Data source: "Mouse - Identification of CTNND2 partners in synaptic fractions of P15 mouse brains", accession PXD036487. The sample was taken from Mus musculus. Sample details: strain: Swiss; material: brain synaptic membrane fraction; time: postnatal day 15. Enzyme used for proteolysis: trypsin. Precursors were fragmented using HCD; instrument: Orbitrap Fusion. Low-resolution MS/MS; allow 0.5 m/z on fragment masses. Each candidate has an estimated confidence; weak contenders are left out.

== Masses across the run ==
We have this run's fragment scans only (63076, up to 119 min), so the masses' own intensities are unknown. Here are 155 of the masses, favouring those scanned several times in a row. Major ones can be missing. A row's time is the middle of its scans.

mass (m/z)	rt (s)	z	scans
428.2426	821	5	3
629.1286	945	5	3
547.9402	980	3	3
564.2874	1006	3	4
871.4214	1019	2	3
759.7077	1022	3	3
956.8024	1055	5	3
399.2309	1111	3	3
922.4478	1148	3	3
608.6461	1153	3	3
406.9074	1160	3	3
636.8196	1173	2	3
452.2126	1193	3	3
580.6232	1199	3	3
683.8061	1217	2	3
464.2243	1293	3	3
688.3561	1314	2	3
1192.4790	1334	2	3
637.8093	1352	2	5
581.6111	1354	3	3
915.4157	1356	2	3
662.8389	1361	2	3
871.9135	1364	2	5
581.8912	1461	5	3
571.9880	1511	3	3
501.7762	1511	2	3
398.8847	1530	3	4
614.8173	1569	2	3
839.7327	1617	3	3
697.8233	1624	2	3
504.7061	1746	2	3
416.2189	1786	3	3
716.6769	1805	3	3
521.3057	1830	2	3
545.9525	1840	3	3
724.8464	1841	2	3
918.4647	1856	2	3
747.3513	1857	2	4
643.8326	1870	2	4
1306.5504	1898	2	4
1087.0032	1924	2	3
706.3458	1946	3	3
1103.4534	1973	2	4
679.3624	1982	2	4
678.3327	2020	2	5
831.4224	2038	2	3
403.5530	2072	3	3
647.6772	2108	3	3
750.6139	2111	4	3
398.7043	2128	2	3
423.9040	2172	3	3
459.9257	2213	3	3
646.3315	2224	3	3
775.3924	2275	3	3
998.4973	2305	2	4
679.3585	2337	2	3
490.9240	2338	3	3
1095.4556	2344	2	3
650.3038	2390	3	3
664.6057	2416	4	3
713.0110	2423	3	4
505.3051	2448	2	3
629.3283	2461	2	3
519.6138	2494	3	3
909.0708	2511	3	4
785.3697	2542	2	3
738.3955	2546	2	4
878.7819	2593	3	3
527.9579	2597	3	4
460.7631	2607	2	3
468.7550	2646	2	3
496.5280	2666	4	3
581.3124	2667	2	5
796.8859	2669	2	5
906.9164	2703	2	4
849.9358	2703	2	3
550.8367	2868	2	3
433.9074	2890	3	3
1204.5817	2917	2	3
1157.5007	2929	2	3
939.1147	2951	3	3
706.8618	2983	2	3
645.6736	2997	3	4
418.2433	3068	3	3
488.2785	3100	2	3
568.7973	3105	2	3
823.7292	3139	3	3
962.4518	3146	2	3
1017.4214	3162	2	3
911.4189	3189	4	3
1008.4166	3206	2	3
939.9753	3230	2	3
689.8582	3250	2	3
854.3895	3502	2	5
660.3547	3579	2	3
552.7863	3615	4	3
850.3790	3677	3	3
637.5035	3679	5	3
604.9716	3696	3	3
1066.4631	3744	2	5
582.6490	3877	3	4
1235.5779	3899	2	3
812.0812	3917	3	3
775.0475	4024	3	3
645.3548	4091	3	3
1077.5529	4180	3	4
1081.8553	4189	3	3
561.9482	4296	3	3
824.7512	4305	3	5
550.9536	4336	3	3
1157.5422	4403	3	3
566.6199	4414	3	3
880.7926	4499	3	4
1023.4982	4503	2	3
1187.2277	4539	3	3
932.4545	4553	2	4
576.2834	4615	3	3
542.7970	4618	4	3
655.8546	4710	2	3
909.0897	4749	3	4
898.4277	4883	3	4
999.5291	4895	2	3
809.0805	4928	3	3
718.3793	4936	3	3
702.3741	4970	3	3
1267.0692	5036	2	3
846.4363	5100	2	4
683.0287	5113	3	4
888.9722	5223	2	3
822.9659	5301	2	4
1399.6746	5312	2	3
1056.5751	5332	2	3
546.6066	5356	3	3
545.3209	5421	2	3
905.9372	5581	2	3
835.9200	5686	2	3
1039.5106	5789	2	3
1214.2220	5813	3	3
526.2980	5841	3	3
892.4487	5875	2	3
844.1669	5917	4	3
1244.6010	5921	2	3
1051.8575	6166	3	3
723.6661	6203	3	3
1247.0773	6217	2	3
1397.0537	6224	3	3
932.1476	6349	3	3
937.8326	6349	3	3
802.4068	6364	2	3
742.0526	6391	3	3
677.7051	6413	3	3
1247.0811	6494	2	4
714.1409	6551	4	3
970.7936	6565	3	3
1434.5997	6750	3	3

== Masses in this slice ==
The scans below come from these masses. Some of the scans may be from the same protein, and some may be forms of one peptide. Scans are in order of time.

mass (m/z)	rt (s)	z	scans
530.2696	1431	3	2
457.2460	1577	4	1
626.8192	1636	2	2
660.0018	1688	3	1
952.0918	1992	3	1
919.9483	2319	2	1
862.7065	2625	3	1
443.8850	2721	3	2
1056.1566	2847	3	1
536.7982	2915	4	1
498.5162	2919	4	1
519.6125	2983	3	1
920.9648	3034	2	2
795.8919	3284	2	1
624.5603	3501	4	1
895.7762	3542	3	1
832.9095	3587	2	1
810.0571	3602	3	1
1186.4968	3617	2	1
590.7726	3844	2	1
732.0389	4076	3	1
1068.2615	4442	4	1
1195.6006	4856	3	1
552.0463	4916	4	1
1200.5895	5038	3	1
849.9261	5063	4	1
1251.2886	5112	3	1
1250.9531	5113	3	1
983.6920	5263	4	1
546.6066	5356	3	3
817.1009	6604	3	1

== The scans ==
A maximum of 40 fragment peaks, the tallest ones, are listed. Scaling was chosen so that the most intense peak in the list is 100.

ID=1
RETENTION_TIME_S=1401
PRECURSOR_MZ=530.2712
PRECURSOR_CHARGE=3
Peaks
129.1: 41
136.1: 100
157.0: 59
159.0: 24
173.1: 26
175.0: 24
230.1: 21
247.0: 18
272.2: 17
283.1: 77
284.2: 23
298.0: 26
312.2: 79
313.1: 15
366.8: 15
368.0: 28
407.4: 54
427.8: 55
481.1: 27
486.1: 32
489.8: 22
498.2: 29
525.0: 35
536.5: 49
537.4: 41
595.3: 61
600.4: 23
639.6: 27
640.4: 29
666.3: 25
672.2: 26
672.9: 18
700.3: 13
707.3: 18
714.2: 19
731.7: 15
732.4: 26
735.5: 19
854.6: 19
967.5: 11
Peak labels:
175.0,y1 +R
312.2,y2 +H
498.2,y4 +AD
595.3,y5 +P
298.0,y5²⁺
732.4,y6 +H
366.8,y6²⁺
368.0,b3 +YFG
283.1,a2
481.1,y8²⁺ or y4-NH3
639.6,b11²⁺ or y11²⁺
136.1,immonium Y
Proposed sequence: YFGFITKHPADHR (confident)

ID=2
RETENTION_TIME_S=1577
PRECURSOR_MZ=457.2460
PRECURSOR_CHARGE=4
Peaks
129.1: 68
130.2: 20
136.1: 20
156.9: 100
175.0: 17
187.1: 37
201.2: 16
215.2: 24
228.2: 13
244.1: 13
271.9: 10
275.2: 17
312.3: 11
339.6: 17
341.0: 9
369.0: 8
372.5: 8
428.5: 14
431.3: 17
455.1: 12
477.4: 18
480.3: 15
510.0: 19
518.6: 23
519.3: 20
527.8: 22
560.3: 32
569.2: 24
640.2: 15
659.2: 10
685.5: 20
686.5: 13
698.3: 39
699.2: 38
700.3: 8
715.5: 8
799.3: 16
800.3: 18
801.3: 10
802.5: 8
Peak labels:
275.2,y2 +KK
431.3,y4 +GV
560.3,y5 +E
659.2,y6 +V
372.5,b3 +NKE
187.1,b3²⁺
244.1,b4²⁺ +D
477.4,b8²⁺
527.8,b9²⁺ +T
698.3,b12²⁺ +LVE
129.1,y1-H2O
215.2,a2
Proposed sequence: NKEDHDTLTLVEGVKK (confident)

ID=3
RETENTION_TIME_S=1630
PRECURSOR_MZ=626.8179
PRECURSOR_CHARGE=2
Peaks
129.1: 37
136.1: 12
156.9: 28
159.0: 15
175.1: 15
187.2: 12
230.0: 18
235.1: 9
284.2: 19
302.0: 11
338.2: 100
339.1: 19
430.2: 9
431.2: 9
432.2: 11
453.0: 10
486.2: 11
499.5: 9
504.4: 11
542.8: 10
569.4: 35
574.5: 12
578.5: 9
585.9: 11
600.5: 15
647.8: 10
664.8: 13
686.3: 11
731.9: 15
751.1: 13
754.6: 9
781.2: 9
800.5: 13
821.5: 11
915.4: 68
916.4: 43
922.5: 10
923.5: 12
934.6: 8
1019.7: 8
Peak labels:
338.2,y2 +YR
569.4,y10²⁺
486.2,b5
800.5,b8 +ASR
915.4,b9 +D
284.2,b3-H2O
175.1,y1 or a2
136.1,immonium Y
916.4,b9 13C
Proposed sequence: DSVLAASRDYR (confident)

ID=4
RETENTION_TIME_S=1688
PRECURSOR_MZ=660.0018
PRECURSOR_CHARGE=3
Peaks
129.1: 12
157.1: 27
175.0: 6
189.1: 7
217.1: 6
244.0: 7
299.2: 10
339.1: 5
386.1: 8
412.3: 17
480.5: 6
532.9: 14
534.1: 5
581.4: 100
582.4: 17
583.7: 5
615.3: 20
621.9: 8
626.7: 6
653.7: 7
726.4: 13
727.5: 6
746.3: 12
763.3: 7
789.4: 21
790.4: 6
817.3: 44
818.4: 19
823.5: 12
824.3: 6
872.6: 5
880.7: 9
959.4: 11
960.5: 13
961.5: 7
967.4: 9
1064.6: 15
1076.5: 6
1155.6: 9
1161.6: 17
Peak labels:
175.0,y1 +R
726.4,y8
823.5,y9 +P
412.3,y9²⁺
967.4,y11 +SG
1064.6,y12 +P
532.9,y12²⁺
1161.6,y13 +P
581.4,y13²⁺
244.0,b2 +RS
615.3,b6
817.3,b8 +MA
1155.6,b12
626.7,b13²⁺ +P
157.1,y1-H2O
129.1,a1
789.4,a8
386.1,y4 or b4
746.3,b7 or y16²⁺
727.5,y8 13C
818.4,b8 13C
824.3,y9 13C
Proposed sequence: RSAATQMAPPSGPPATAPGGR (confident)

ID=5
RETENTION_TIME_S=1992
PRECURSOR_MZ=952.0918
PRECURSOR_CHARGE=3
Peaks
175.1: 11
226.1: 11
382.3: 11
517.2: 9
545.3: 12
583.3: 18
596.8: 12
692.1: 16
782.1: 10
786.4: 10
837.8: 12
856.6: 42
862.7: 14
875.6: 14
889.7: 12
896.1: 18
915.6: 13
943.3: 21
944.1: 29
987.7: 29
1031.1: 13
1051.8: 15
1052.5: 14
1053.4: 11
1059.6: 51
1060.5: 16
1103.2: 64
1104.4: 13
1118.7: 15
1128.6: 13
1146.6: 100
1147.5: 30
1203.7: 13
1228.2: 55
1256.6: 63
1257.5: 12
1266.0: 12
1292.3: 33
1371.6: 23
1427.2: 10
Peak labels:
692.1,y7
1052.5,y11
583.3,y12²⁺ +L
786.4,y15²⁺ +YQD
915.6,y19²⁺
944.1,y20²⁺ +G
987.7,y21²⁺ +S
1031.1,y22²⁺ +S
1059.6,y23²⁺ +G
1103.2,y24²⁺ +S
1146.6,y25²⁺ +S
1228.2,y26²⁺ +Y
1256.6,y27²⁺ +G
1292.3,y28²⁺ +A
382.3,b5-H2O
545.3,b6-H2O
1053.4,y11 13C
Proposed sequence: IGTAGYSSGSSGGGSGYQDLGTSDSGRASSK (probable)

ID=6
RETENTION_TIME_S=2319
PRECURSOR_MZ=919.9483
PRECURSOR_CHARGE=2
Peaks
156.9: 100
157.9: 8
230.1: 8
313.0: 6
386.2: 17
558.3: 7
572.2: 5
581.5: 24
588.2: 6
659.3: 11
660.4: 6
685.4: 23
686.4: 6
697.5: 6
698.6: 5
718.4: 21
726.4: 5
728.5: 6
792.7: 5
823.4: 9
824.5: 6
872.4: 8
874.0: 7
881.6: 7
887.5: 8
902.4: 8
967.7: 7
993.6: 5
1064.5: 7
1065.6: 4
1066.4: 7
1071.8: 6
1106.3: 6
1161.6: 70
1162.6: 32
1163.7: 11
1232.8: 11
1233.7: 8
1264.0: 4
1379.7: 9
Peak labels:
386.2,y4
558.3,y6 +TA
726.4,y8 +PA
823.4,y9 +P
967.7,y11 +SG
1064.5,y12 +P
1161.6,y13 +P
581.5,y13²⁺
1232.8,y14 +A
1379.7,y15 +M[+15.9949]
230.1,b3 +SAA
313.0,b4-H2O
588.2,b6-H2O
659.3,b7-H2O
1065.6,y12 13C
1162.6,y13 13C
1233.7,y14 13C
Proposed sequence: SAATQM[+15.9949]APPSGPPATAPGGR via the M+1 peak (confident)

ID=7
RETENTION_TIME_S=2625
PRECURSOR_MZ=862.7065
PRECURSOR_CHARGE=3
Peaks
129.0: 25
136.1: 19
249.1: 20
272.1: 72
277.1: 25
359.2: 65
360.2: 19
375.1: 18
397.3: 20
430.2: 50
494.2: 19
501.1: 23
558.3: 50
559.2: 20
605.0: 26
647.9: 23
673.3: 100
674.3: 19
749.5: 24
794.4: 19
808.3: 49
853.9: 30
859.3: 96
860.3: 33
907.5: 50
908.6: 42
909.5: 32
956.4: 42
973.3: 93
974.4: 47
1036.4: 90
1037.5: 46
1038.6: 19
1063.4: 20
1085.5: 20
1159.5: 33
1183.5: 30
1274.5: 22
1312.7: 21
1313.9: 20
Peak labels:
272.1,y2 +PR
359.2,y3 +S
430.2,y4 +A
501.1,y5 +A
558.3,y6 +G
673.3,y7 +D
859.3,y9 +GE
973.3,y10 +N
1159.5,y12 +GE
1274.5,y13 +D
494.2,b4
808.3,b7 +QGE
907.5,b8 +V
1036.4,b9 +E
1183.5,b10 +F
1312.7,b11 +E
1085.5,y11-NH3
647.9,b11-H2O²⁺
136.1,immonium Y
360.2,y3 13C
559.2,y6 13C
674.3,y7 13C
860.3,y9 13C
974.4,y10 13C
1037.5,b9 13C
Proposed sequence: KAYMQGEVEFEDGENGEDGAASPR (confident)

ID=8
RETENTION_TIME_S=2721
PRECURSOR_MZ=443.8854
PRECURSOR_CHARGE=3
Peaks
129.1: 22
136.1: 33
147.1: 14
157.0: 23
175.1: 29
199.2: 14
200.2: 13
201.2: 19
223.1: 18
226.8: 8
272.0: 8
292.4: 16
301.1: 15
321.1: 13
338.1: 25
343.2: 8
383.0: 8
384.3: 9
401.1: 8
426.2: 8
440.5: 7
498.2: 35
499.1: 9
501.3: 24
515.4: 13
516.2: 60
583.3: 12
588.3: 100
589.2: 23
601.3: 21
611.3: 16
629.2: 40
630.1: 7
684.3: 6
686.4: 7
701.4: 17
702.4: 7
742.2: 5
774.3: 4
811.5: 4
Peak labels:
175.1,y1 +R
338.1,y2 +Y
501.3,y3 +Y
588.3,y4 +S
701.4,y5 +L
201.2,b3²⁺ +EDR
516.2,b4 +D
629.2,b5 +I
742.2,b6 +L
157.0,y1-H2O
321.1,y2-NH3
684.3,y5-NH3
498.2,b4-H2O
601.3,y9²⁺ or a5
136.1,immonium Y
499.1,b4-H2O 13C
589.2,y4 13C
630.1,b5 13C
702.4,y5 13C
Proposed sequence: EDRDILSYYR (confident)

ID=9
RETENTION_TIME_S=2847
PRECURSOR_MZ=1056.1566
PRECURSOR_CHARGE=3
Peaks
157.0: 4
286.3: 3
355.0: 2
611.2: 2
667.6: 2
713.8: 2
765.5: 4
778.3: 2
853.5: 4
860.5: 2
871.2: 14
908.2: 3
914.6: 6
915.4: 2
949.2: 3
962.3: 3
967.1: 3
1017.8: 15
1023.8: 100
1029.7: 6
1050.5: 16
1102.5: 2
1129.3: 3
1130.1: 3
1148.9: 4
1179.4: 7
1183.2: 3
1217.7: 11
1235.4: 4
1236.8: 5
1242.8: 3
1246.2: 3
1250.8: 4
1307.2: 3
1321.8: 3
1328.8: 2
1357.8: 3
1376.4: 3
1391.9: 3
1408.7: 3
Peak labels:
1217.7,y15
765.5,y18²⁺ +PSK
871.2,y21²⁺ +PGG
914.6,y22²⁺ +S
1250.8,y29²⁺
1357.8,y31²⁺ +LT
286.3,b2 +RE
1102.5,y14-H2O
860.5,b8-H3PO4
1408.7,b13-H2O
1023.8,precursor-H3PO4³⁺
1050.5,precursor-H2O³⁺
Proposed sequence: RES[+79.9663]LTSFGNGPLSPGGPSKPGGGGGGPGSSSTSR (likely); else RESLTS[+79.9663]FGNGPLSPGGPSKPGGGGGGPGSSSTSR (unlikely); else RESLT[+79.9663]SFGNGPLSPGGPSKPGGGGGGPGSSSTSR (unlikely)
The doubt is over which residue is modified.

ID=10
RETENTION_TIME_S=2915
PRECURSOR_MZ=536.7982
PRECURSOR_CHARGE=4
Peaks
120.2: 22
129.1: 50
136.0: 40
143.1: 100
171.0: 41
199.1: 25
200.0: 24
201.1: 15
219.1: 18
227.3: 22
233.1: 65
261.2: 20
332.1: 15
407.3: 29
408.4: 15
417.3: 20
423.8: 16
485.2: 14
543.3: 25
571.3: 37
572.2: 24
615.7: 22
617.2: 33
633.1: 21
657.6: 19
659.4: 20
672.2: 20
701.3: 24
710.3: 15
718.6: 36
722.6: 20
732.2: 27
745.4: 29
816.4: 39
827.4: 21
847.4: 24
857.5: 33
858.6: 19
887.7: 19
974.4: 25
Peak labels:
417.3,y4
617.2,y6 +AE
745.4,y7 +Q
816.4,y8 +A
887.7,y9 +A
722.6,y14²⁺
857.5,y17²⁺ +AAQ
171.0,b2 +AV
701.3,b7
129.1,y1-H2O
143.1,a2
120.2,immonium F
Proposed sequence: AVFLAAQKEADLAAQAEAAKK (probable)

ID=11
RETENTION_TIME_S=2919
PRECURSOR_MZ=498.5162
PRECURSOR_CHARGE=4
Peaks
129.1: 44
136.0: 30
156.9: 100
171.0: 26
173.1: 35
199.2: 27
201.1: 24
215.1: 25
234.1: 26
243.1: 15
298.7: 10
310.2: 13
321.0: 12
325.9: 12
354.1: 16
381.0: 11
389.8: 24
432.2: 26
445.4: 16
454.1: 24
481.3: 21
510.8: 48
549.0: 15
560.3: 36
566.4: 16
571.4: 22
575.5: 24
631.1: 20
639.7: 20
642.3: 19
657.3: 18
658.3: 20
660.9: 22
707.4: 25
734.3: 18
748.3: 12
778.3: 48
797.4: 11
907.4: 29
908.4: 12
Peak labels:
432.2,y3 +KER
560.3,y4 +Q
707.4,y5 +F
354.1,y5²⁺
778.3,y6 +A
389.8,y6²⁺
907.4,y7 +E
510.8,y8²⁺ +L
575.5,y9²⁺ +E
639.7,y10²⁺ +E
199.2,b2 +VV
642.3,b6
156.9,y1-H2O
310.2,b3-NH3
171.0,a2
908.4,y7 13C
Proposed sequence: VVKDLSAEELEAFQKER (confident)

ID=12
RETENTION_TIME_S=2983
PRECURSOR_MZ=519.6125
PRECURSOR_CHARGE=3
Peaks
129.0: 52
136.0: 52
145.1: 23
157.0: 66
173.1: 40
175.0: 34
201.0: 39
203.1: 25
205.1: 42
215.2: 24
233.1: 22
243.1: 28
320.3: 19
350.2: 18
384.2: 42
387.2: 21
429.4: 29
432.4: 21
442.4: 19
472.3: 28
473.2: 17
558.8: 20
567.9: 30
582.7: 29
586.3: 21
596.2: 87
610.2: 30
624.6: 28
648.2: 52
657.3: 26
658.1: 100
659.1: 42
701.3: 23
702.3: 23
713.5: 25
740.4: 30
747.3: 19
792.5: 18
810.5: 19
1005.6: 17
Peak labels:
175.0,y1 +R
203.1,y3²⁺ +VM
648.2,y5 +EN
747.3,y6 +V
701.3,y12²⁺
136.0,b2²⁺ +RI
384.2,b3 +N
596.2,b5 +PD
810.5,b7 +LT
157.0,y1-H2O
387.2,y3-H2O
472.3,y8-H2O²⁺
567.9,b10-H2O²⁺
129.0,a1
Proposed sequence: RINPDLTVENVMR (probable)

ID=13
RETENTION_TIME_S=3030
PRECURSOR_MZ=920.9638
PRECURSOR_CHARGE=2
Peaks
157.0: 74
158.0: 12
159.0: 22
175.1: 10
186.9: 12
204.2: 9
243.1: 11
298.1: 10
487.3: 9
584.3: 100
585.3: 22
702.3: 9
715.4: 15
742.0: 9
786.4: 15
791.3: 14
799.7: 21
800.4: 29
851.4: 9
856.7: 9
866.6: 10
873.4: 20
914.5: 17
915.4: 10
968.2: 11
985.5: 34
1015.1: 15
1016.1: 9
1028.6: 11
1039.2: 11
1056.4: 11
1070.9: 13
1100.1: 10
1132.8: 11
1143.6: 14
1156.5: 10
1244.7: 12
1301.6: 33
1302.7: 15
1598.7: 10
Peak labels:
175.1,y1 +R
487.3,y4 +PSQ
584.3,y5 +P
715.4,y6 +M
786.4,y7 +A
914.5,y8 +Q
985.5,y9 +A
1056.4,y10 +A
1143.6,y11 +S
1244.7,y12 +T
1301.6,y13 +G
1598.7,y16 +PSL
800.4,y16²⁺
243.1,b2 +LE
585.3,y5 13C
915.4,y8 13C
1302.7,y13 13C
Proposed sequence: LEPSLGTSAAQAMPPSQR (confident)

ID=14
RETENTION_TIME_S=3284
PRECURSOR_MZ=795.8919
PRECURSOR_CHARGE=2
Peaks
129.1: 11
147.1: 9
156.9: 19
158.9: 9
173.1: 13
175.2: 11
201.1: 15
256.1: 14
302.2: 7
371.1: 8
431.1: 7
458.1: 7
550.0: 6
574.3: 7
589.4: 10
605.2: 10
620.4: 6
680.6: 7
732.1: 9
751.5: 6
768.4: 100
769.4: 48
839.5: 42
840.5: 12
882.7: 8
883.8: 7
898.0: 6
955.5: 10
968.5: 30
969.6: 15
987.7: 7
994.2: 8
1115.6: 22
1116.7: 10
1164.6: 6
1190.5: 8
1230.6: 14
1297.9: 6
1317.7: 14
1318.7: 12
Peak labels:
768.4,y8
839.5,y9 +A
968.5,y10 +E
1115.6,y11 +F
1230.6,y12 +D
1317.7,y13 +S
175.2,b2 +SS
1190.5,b12
751.5,y8-NH3
256.1,b3-H2O
458.1,b5-H2O
605.2,b6-H2O
147.1,a2
769.4,y8 13C
840.5,y9 13C
969.6,y10 13C
1116.7,y11 13C
1318.7,y13 13C
Proposed sequence: SSVSDFEAPGGRPSVV (confident)

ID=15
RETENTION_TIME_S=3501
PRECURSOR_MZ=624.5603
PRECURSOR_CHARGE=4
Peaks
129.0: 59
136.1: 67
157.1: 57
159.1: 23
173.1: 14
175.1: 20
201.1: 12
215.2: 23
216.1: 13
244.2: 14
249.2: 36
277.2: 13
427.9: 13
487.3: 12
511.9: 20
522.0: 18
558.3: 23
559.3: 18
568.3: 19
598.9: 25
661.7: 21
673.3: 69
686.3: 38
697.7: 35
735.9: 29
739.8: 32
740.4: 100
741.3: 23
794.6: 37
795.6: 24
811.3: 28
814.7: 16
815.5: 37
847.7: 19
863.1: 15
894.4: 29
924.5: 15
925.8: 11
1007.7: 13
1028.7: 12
Peak labels:
175.1,y1 +R
697.7,y5
811.3,y6 +N
924.5,y7 +I
598.9,y10²⁺ +GSK
863.1,y14²⁺
1028.7,y17²⁺ +TTE
686.3,y17³⁺
740.4,y18³⁺ +Y
277.2,b2 +IY
522.0,b8²⁺
157.1,y1-H2O
249.2,a2
136.1,immonium Y
Proposed sequence: IYYTTERDEQGSKINDFFLR (probable)

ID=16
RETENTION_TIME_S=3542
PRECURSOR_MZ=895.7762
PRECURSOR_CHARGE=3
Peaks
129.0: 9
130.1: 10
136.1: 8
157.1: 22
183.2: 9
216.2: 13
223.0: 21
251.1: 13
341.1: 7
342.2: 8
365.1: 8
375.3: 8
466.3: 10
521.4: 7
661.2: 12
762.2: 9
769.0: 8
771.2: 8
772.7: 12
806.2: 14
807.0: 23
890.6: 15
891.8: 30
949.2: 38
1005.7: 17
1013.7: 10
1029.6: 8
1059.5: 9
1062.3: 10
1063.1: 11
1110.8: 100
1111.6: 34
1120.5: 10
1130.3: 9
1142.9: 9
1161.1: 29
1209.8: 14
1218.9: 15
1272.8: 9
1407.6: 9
Peak labels:
375.3,y3 +SIR
762.2,y8
1120.5,y12
891.8,y18²⁺
949.2,y19²⁺ +N
1005.7,y20²⁺ +L
1062.3,y21²⁺ +L
1110.8,y22²⁺ +P
1161.1,y23²⁺ +T
251.1,b2 +SY
365.1,b3 +N
183.2,b3²⁺
466.3,b4 +T
157.1,y1-H2O
223.0,a2
136.1,immonium Y
Proposed sequence: SYNTPLLNPVAEHEAEGTAASGTSIR (probable)

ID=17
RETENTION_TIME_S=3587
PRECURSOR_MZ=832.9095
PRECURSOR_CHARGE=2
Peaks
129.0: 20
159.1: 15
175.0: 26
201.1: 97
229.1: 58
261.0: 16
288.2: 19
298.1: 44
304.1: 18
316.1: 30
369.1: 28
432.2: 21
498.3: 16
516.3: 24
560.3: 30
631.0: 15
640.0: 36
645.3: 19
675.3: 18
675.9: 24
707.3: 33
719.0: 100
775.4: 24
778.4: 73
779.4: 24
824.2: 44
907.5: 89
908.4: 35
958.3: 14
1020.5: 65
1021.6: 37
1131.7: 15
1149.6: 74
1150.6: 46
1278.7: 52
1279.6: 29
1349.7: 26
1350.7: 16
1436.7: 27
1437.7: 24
Compared with scan 11, the neutral mass is about 326.23 Da lighter. Recurring here: that scan's y3, y4, y5, y6, y7 and y10²⁺. Shifted by that mass: scan 11's b6 to 316.1 (b3 here).
Peak labels:
175.0,y1 +R
304.1,y2 +E
432.2,y3 +K
560.3,y4 +Q
707.3,y5 +F
778.4,y6 +A
907.5,y7 +E
1020.5,y8 +L
1149.6,y9 +E
1278.7,y10 +E
640.0,y10²⁺
1349.7,y11 +A
675.3,y11²⁺
1436.7,y12 +S
719.0,y12²⁺
775.4,y13²⁺ +L
229.1,b2 +DL
316.1,b3 +S
516.3,b5 +AE
645.3,b6 +E
958.3,b9 +LEA
631.0,y10-H2O²⁺
298.1,b3-H2O
369.1,b4-H2O
498.3,b5-H2O
201.1,a2
288.2,a3
824.2,precursor-H2O²⁺
779.4,y6 13C
908.4,y7 13C
1021.6,y8 13C
1150.6,y9 13C
1279.6,y10 13C
1350.7,y11 13C
1437.7,y12 13C
Proposed sequence: DLSAEELEAFQKER (confident)

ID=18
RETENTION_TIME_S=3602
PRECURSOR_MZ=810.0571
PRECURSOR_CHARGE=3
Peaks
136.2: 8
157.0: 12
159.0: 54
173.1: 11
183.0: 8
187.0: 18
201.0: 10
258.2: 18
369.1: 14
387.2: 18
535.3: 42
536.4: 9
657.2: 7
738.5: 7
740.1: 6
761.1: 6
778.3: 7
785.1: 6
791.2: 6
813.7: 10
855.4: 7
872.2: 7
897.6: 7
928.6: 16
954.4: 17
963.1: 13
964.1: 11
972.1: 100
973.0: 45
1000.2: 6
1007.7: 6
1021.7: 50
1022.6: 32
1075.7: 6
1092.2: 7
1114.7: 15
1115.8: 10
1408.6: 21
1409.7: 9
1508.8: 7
Peak labels:
535.3,y5
778.3,y7 +KD
813.7,y13²⁺
928.6,y15²⁺ +ND
972.1,y16²⁺ +S
1021.7,y17²⁺ +V
1114.7,y18²⁺ +W
201.0,b2 +EA
387.2,b3 +W
1508.8,y12-NH3
963.1,y16-H2O²⁺
183.0,b2-H2O
369.1,b3-H2O
173.1,a2
136.2,immonium Y
159.0,immonium W
536.4,y5 13C
Proposed sequence: EAWVSNDTYWELRKDPGFSK (probable)

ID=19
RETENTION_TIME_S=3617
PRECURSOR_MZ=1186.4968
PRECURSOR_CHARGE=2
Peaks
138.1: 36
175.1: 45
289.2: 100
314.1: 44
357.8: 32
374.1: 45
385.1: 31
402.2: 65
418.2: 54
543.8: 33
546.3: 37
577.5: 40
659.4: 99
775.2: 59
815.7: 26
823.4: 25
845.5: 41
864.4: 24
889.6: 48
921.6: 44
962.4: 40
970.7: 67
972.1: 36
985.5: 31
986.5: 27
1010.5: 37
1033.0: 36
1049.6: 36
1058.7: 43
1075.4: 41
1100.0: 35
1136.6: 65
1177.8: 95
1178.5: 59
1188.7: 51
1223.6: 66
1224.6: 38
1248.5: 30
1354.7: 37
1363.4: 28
Peak labels:
175.1,y1 +R
289.2,y2 +N
418.2,y3 +E
546.3,y4 +K
659.4,y5 +I
962.4,y8 +STD
1049.6,y9 +S
1136.6,y10 +S
1223.6,y11 +S
1354.7,y12 +M
921.6,y16²⁺
1100.0,y19²⁺ +DIE
402.2,b3 +[+42.0106]-MDI
775.2,b6 +EDE
374.1,a3
1177.8,precursor-H2O²⁺
1224.6,y11 13C
Proposed sequence: [+42.0106]-MDIEDEENMSSSSTDIKENR (confident)

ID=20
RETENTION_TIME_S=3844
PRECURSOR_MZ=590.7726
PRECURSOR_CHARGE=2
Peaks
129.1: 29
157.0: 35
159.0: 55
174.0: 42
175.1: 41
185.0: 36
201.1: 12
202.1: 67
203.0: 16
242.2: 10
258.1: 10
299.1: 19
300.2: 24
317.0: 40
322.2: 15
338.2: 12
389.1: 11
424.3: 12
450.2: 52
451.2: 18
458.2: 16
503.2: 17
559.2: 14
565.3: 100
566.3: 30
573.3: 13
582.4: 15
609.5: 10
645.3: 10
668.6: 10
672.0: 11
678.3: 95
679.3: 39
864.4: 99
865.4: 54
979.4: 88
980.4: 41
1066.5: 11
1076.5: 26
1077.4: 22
Peak labels:
322.2,y2 +FR
450.2,y3 +Q
565.3,y4 +D
678.3,y5 +I
864.4,y6 +W
979.4,y7 +D
1066.5,y8 +S
202.1,b2 +NS
317.0,b3 +D
503.2,b4 +W
185.0,b2-NH3
299.1,b3-H2O
174.0,a2
159.0,immonium W
451.2,y3 13C
566.3,y4 13C
679.3,y5 13C
865.4,y6 13C
980.4,y7 13C
Proposed sequence: NSDWIDQFR (confident)

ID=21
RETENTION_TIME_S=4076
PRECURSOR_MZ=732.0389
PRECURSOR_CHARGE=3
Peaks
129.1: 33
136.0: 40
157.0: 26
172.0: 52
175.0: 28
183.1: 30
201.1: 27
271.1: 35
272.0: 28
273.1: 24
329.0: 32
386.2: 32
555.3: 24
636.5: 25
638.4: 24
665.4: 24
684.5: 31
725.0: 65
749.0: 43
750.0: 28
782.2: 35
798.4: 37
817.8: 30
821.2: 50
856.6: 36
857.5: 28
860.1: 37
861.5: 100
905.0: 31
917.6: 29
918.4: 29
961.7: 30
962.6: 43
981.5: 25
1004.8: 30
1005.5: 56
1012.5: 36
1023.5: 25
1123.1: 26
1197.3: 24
Peak labels:
555.3,y5
1023.5,y10
798.4,y15²⁺
905.0,y17²⁺ +VN
962.6,y18²⁺ +D
1012.5,y19²⁺ +V
172.0,b2 +NG
271.1,b3 +V
386.2,b4 +D
129.1,y1-H2O
Proposed sequence: NGVDVNICNQNGLNALHLASK (probable)

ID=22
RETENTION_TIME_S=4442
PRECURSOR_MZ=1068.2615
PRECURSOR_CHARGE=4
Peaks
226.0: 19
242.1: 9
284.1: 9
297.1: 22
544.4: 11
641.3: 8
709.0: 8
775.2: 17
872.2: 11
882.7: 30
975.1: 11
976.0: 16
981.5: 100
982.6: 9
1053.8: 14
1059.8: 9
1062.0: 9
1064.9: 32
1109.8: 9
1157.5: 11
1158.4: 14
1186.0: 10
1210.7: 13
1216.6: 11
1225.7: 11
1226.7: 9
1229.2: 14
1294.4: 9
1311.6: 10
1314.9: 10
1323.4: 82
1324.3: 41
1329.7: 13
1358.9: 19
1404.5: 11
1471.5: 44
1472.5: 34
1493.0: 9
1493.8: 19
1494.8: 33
Peak labels:
284.1,y2 +HK
641.3,y5 +LED
709.0,y12²⁺
1323.4,y23²⁺
882.7,y23³⁺
1358.9,y24²⁺ +A
1471.5,y26²⁺ +PQ
981.5,y26³⁺
1062.0,y28³⁺ +EL
242.1,b2 +QI
544.4,b10²⁺
1216.6,b11 +E
1329.7,b12 +L
1311.6,b12-H2O
1314.9,y35³⁺ or y23-NH3²⁺
Proposed sequence: QISIDESENAELPQAPEAENSTEELEPSPPLRQLEDHK (probable)

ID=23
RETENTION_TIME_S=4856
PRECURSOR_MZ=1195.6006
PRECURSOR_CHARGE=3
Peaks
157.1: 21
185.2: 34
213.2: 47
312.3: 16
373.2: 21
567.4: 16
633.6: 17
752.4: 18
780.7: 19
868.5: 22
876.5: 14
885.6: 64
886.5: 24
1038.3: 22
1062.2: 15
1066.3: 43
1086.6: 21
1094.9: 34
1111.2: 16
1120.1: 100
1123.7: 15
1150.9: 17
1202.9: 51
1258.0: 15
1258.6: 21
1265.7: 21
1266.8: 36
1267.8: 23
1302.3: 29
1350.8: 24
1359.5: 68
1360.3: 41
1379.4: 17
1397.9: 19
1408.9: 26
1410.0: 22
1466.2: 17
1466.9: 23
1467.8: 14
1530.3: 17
Peak labels:
373.2,y3 +VVR
752.4,y6 +HLE
1123.7,y9 +QEN
1265.7,y11 +AA
633.6,y11²⁺
780.7,y13²⁺ +YM
885.6,y15²⁺ +PL
1038.3,y18²⁺ +GFT
1202.9,y21²⁺ +SQN
1266.8,y22²⁺ +Q
1302.3,y23²⁺ +A
1359.5,y24²⁺ +N
1408.9,y25²⁺ +V
1466.2,y26²⁺ +N
213.2,b2 +VL
312.3,b3 +V
868.5,b9
567.4,b6-NH3
185.2,a2
1094.9,y19²⁺ or b21²⁺
Proposed sequence: VLVTNGANVNAQSQNGFTPLYMAAQENHLEVVR (confident)

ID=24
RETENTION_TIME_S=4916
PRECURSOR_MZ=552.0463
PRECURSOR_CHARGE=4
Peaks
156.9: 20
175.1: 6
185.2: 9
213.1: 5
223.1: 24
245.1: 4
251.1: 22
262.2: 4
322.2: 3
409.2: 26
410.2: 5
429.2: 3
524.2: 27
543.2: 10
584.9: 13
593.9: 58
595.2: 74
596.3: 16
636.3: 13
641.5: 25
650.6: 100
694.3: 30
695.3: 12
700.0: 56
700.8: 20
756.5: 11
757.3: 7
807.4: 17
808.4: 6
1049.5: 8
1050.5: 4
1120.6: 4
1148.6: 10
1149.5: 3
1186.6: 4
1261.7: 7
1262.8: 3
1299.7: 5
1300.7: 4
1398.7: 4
Peak labels:
175.1,y1 +R
262.2,y2 +S
409.2,y3 +F
524.2,y4 +D
595.2,y5 +A
694.3,y6 +V
807.4,y7 +L
1120.6,y10 +TLV
251.1,b2 +HI
322.2,b3 +A
429.2,b7²⁺
543.2,b9²⁺ +VE
1186.6,b10 +T
593.9,b10²⁺
1299.7,b11 +L
650.6,b11²⁺
1398.7,b12 +V
700.0,b12²⁺
756.5,b13²⁺ +L
245.1,y2-NH3
584.9,b10-H2O²⁺
641.5,b11-H2O²⁺
223.1,a2
410.2,y3 13C
596.3,y5 13C
695.3,y6 13C
808.4,y7 13C
1300.7,b11 13C
Proposed sequence: HIADTYRVETLVLVADFSR (confident)

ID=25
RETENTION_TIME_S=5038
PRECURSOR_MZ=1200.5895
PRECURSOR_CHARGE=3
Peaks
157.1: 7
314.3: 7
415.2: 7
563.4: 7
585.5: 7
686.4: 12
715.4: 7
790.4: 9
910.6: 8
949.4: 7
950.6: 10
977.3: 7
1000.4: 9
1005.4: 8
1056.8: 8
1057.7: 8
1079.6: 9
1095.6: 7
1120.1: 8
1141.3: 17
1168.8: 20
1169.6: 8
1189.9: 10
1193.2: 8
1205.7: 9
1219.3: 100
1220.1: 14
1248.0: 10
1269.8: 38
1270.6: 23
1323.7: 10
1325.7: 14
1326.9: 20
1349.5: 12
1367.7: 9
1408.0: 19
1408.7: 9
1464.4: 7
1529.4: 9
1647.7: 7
Peak labels:
686.4,y6
1647.7,y15
1219.3,y22²⁺
1269.8,y23²⁺ +T
1408.0,y25²⁺ +YL
1464.4,y26²⁺ +I
1120.1,y30³⁺
314.3,b3 +LEA
415.2,b4 +T
949.4,b8
977.3,b17²⁺
157.1,y1-H2O
910.6,b16-H2O²⁺
Proposed sequence: LEATEEIYLTPVQRPPDPAEPTSTFMPPTESR (probable)

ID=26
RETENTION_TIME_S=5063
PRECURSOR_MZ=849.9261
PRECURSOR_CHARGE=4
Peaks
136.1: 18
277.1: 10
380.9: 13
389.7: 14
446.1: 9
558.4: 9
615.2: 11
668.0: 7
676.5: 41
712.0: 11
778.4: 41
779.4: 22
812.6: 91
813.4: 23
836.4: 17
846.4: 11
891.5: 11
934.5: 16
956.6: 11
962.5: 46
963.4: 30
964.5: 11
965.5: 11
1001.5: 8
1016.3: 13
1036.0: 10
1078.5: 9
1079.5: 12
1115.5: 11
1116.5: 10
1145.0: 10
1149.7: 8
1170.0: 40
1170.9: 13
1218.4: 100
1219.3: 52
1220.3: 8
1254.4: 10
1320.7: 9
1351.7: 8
Peak labels:
836.4,y7
965.5,y8 +E
1078.5,y9 +L
1320.7,y11 +LE
1170.0,y21²⁺
1218.4,y22²⁺ +P
812.6,y22³⁺
615.2,b6
778.4,b7 +Y
389.7,b7²⁺
891.5,b8 +I
962.5,b9 +A
934.5,a9
779.4,b7 13C
963.4,b9 13C
Proposed sequence: NRGSVTYIAPPGNYDASDVVLELEFEGVKEK (probable)

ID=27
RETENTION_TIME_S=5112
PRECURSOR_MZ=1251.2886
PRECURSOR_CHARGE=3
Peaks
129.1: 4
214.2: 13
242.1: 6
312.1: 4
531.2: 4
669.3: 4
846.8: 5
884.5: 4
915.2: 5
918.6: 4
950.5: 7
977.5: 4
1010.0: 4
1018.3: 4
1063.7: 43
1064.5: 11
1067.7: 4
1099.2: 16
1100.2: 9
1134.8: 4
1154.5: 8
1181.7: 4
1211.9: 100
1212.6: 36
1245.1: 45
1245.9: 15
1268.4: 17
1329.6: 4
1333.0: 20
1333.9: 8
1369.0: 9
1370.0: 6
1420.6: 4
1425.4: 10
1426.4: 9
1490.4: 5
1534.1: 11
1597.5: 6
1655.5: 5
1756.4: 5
Peak labels:
915.2,y16²⁺
1063.7,y19²⁺ +PEA
1099.2,y20²⁺ +A
1333.0,y24²⁺
1425.4,y26²⁺ +NA
1655.5,y30²⁺
242.1,b2 +QI
1329.6,b12
312.1,b3-NH3
669.3,b6-NH3
214.2,a2
1211.9,y22²⁺ or y10
1268.4,y23²⁺ or y11
1245.1,precursor-H2O³⁺
Proposed sequence: QISIDESENAELPQAPEAENSTEGEALRQILVNR via the M+1 peak (likely); else QISIDESENAELPQAPEAENSTEGEALRQILVN[+0.9840]R (unlikely)
The 1 Da shift has two readings: isotope or deamidation.

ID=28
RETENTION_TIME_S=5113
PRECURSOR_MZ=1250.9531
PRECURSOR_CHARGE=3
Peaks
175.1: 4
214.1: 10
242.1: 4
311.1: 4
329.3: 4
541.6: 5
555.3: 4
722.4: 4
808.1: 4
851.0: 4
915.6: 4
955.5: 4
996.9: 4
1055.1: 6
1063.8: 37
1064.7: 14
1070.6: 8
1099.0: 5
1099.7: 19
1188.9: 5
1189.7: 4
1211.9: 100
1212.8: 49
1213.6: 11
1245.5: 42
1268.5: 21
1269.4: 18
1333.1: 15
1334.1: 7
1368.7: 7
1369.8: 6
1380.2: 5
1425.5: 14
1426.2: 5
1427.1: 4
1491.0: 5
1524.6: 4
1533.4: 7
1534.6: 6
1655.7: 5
Peak labels:
175.1,y1 +R
1063.8,y19²⁺
1099.0,y20²⁺ +A
808.1,y22³⁺ +PQ
1268.5,y23²⁺ +L
1333.1,y24²⁺ +E
1368.7,y25²⁺ +A
1425.5,y26²⁺ +N
1533.4,y28²⁺ +SE
1655.7,y30²⁺ +DE
242.1,b2 +QI
329.3,b3 +S
311.1,b3-H2O
1070.6,b10-NH3
214.1,a2
1211.9,y22²⁺ or y10
Proposed sequence: QISIDESENAELPQAPEAENSTEGEALRQILVNR (probable)

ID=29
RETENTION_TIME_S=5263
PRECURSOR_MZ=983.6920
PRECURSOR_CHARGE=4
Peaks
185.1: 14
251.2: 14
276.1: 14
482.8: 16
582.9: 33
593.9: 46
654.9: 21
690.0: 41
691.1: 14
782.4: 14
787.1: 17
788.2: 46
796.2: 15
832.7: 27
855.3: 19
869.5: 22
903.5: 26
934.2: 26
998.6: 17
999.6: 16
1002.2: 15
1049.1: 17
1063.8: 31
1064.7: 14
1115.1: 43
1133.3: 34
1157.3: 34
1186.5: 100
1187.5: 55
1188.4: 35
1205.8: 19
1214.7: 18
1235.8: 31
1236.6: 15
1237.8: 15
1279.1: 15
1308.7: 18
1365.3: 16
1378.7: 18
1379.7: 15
Peak labels:
788.2,y7
903.5,y8 +D
1186.5,y11 +PSV
593.9,y11²⁺
251.2,b2 +HL
482.8,b9²⁺
582.9,b11²⁺ +AE
1378.7,b13 +VD
690.0,b13²⁺
869.5,b16²⁺ +PDF
934.2,b17²⁺ +E
998.6,b18²⁺ +E
1235.8,b22²⁺
796.2,b15²⁺ or y14²⁺
1187.5,y11 13C
1379.7,b13 13C
Proposed sequence: HLATGHYLAAEVDPDFEEECLEFQPSVDPDQDASR via the M+1 peak (probable)

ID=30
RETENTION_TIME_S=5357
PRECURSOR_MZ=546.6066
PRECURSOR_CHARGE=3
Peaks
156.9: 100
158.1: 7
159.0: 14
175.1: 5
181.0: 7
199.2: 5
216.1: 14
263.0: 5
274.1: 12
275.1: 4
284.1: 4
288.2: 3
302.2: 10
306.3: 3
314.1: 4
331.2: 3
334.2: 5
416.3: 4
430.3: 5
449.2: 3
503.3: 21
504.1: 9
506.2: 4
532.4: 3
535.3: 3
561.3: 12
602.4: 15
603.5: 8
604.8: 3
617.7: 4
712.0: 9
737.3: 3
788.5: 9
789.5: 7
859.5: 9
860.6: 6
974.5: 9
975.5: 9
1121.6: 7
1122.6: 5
Peak labels:
175.1,y1 +R
288.2,y2 +L
416.3,y3 +K
503.3,y4 +S
602.4,y5 +V
302.2,y5²⁺
788.5,y6 +W
859.5,y7 +A
430.3,y7²⁺
974.5,y8 +D
1121.6,y9 +F
561.3,y9²⁺
712.0,y11²⁺ +DW
216.1,b2 +SQ
331.2,b3 +D
314.1,b3-NH3
156.9,y1-H2O or b3-H2O²⁺
159.0,immonium W
504.1,y4 13C
603.5,y5 13C
860.6,y7 13C
1122.6,y9 13C
Proposed sequence: SQDWFDAWVSKLR (confident)

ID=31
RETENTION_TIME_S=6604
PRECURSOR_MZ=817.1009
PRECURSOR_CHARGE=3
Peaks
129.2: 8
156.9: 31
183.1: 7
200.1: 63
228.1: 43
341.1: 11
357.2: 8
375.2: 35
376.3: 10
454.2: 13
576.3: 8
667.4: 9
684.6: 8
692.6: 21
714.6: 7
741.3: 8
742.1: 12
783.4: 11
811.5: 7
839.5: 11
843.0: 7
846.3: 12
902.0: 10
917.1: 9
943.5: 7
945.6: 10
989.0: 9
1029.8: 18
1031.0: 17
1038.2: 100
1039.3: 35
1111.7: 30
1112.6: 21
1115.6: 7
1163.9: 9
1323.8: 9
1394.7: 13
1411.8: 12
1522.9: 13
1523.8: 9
Peak labels:
576.3,y5
945.6,y8 +QIQ
1323.8,y11 +CFQ
1394.7,y12 +A
1522.9,y13 +Q
1038.2,y18²⁺
692.6,y18³⁺
1111.7,y19²⁺ +F
741.3,y19³⁺
228.1,b2 +NL
375.2,b3 +F
129.2,y1-H2O
357.2,b3-H2O
454.2,b4-H2O
200.1,a2
1523.8,y13 13C
Proposed sequence: NLFPENLVQACFQQIQTVTKK (probable)

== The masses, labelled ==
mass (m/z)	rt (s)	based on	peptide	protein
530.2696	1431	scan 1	YFGFITKHPADHR	Mapk8ip1
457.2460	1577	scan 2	NKEDHDTLTLVEGVKK	Stox2
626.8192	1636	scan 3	DSVLAASRDYR	Itpr1
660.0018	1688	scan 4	RSAATQMAPPSGPPATAPGGR	Mapk8ip1
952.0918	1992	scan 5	IGTAGYSSGSSGGGSGYQDLGTSDSGRASSK	Lzts3
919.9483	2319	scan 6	SAATQM[+15.9949]APPSGPPATAPGGR via the M+1 peak	Mapk8ip1
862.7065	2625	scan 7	KAYMQGEVEFEDGENGEDGAASPR	Itpr1
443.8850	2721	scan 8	EDRDILSYYR	Itpr1
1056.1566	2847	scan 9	RES[+79.9663]LTSFGNGPLSPGGPSKPGGGGGGPGSSSTSR (site uncertain)	Itpr1
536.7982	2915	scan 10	AVFLAAQKEADLAAQAEAAKK	Mrpl11
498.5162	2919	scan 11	VVKDLSAEELEAFQKER	Mrpl11
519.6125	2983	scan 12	RINPDLTVENVMR	Stox2
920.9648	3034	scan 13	LEPSLGTSAAQAMPPSQR	Stox2
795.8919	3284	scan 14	SSVSDFEAPGGRPSVV	Prr5
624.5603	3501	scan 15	IYYTTERDEQGSKINDFFLR	Itpr1
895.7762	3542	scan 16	SYNTPLLNPVAEHEAEGTAASGTSIR	Prr5
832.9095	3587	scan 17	DLSAEELEAFQKER	Mrpl11
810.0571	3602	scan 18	EAWVSNDTYWELRKDPGFSK	Osbpl6
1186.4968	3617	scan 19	[+42.0106]-MDIEDEENMSSSSTDIKENR	Adarb1
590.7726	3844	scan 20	NSDWIDQFR	Mapk8ip1
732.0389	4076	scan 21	NGVDVNICNQNGLNALHLASK	Ank3
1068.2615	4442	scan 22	QISIDESENAELPQAPEAENSTEELEPSPPLRQLEDHK	a variant or close relative of Itpr1
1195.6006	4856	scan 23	VLVTNGANVNAQSQNGFTPLYMAAQENHLEVVR	Ank3
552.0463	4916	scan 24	HIADTYRVETLVLVADFSR	Hsdl1
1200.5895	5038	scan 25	LEATEEIYLTPVQRPPDPAEPTSTFMPPTESR	Mapk8ip1
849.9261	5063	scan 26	NRGSVTYIAPPGNYDASDVVLELEFEGVKEK	Atp6v1a
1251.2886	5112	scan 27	QISIDESENAELPQAPEAENSTEGEALRQILVNR via the M+1 peak (uncertain)	a variant or close relative of Itpr1
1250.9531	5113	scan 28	QISIDESENAELPQAPEAENSTEGEALRQILVNR	a variant or close relative of Itpr1
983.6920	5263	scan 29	HLATGHYLAAEVDPDFEEECLEFQPSVDPDQDASR via the M+1 peak	Itpr1
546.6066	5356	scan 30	SQDWFDAWVSKLR	Osbpl6
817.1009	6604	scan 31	NLFPENLVQACFQQIQTVTKK	Slc1a2

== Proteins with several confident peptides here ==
- Scans 1, 4, 6, 20 and 25: 5 peptides of C-Jun-amino-terminal kinase-interacting protein 1 (Mapk8ip1, Q9WVI9). These scans cover residues 235-255, 271-302, 556-564 and 652-664 of its 707 residues.
- Scans 2, 12 and 13: 3 peptides of Storkhead-box protein 2 (Stox2, Q499E5). These scans cover residues 317-329, 620-635 and 742-759 of its 926 residues.
- Scans 3, 7, 8, 9, 15, 22, 27, 28 and 29: 8 peptides of Inositol 1,4,5-trisphosphate-gated calcium channel ITPR1 (Itpr1, P11881) or of its close relatives.
- Scans 10, 11 and 17: 3 peptides of Large ribosomal subunit protein uL11m (Mrpl11, Q9CQF0). These scans cover residues 155-192 of its 192 residues.
- Scans 14 and 16: 2 peptides of Proline-rich protein 5 (Prr5, Q812A5). These scans cover residues 255-280 and 372-387 of its 387 residues.
- Scans 18 and 30: 2 peptides of Oxysterol-binding protein-related protein 6 (Osbpl6, Q8BXR9). These scans cover residues 165-177 and 933-952 of its 959 residues.
- Scans 21 and 23: 2 peptides of Ankyrin-3 (Ank3, G5E8K5). These scans cover residues 46-66 and 108-140 of its 1961 residues.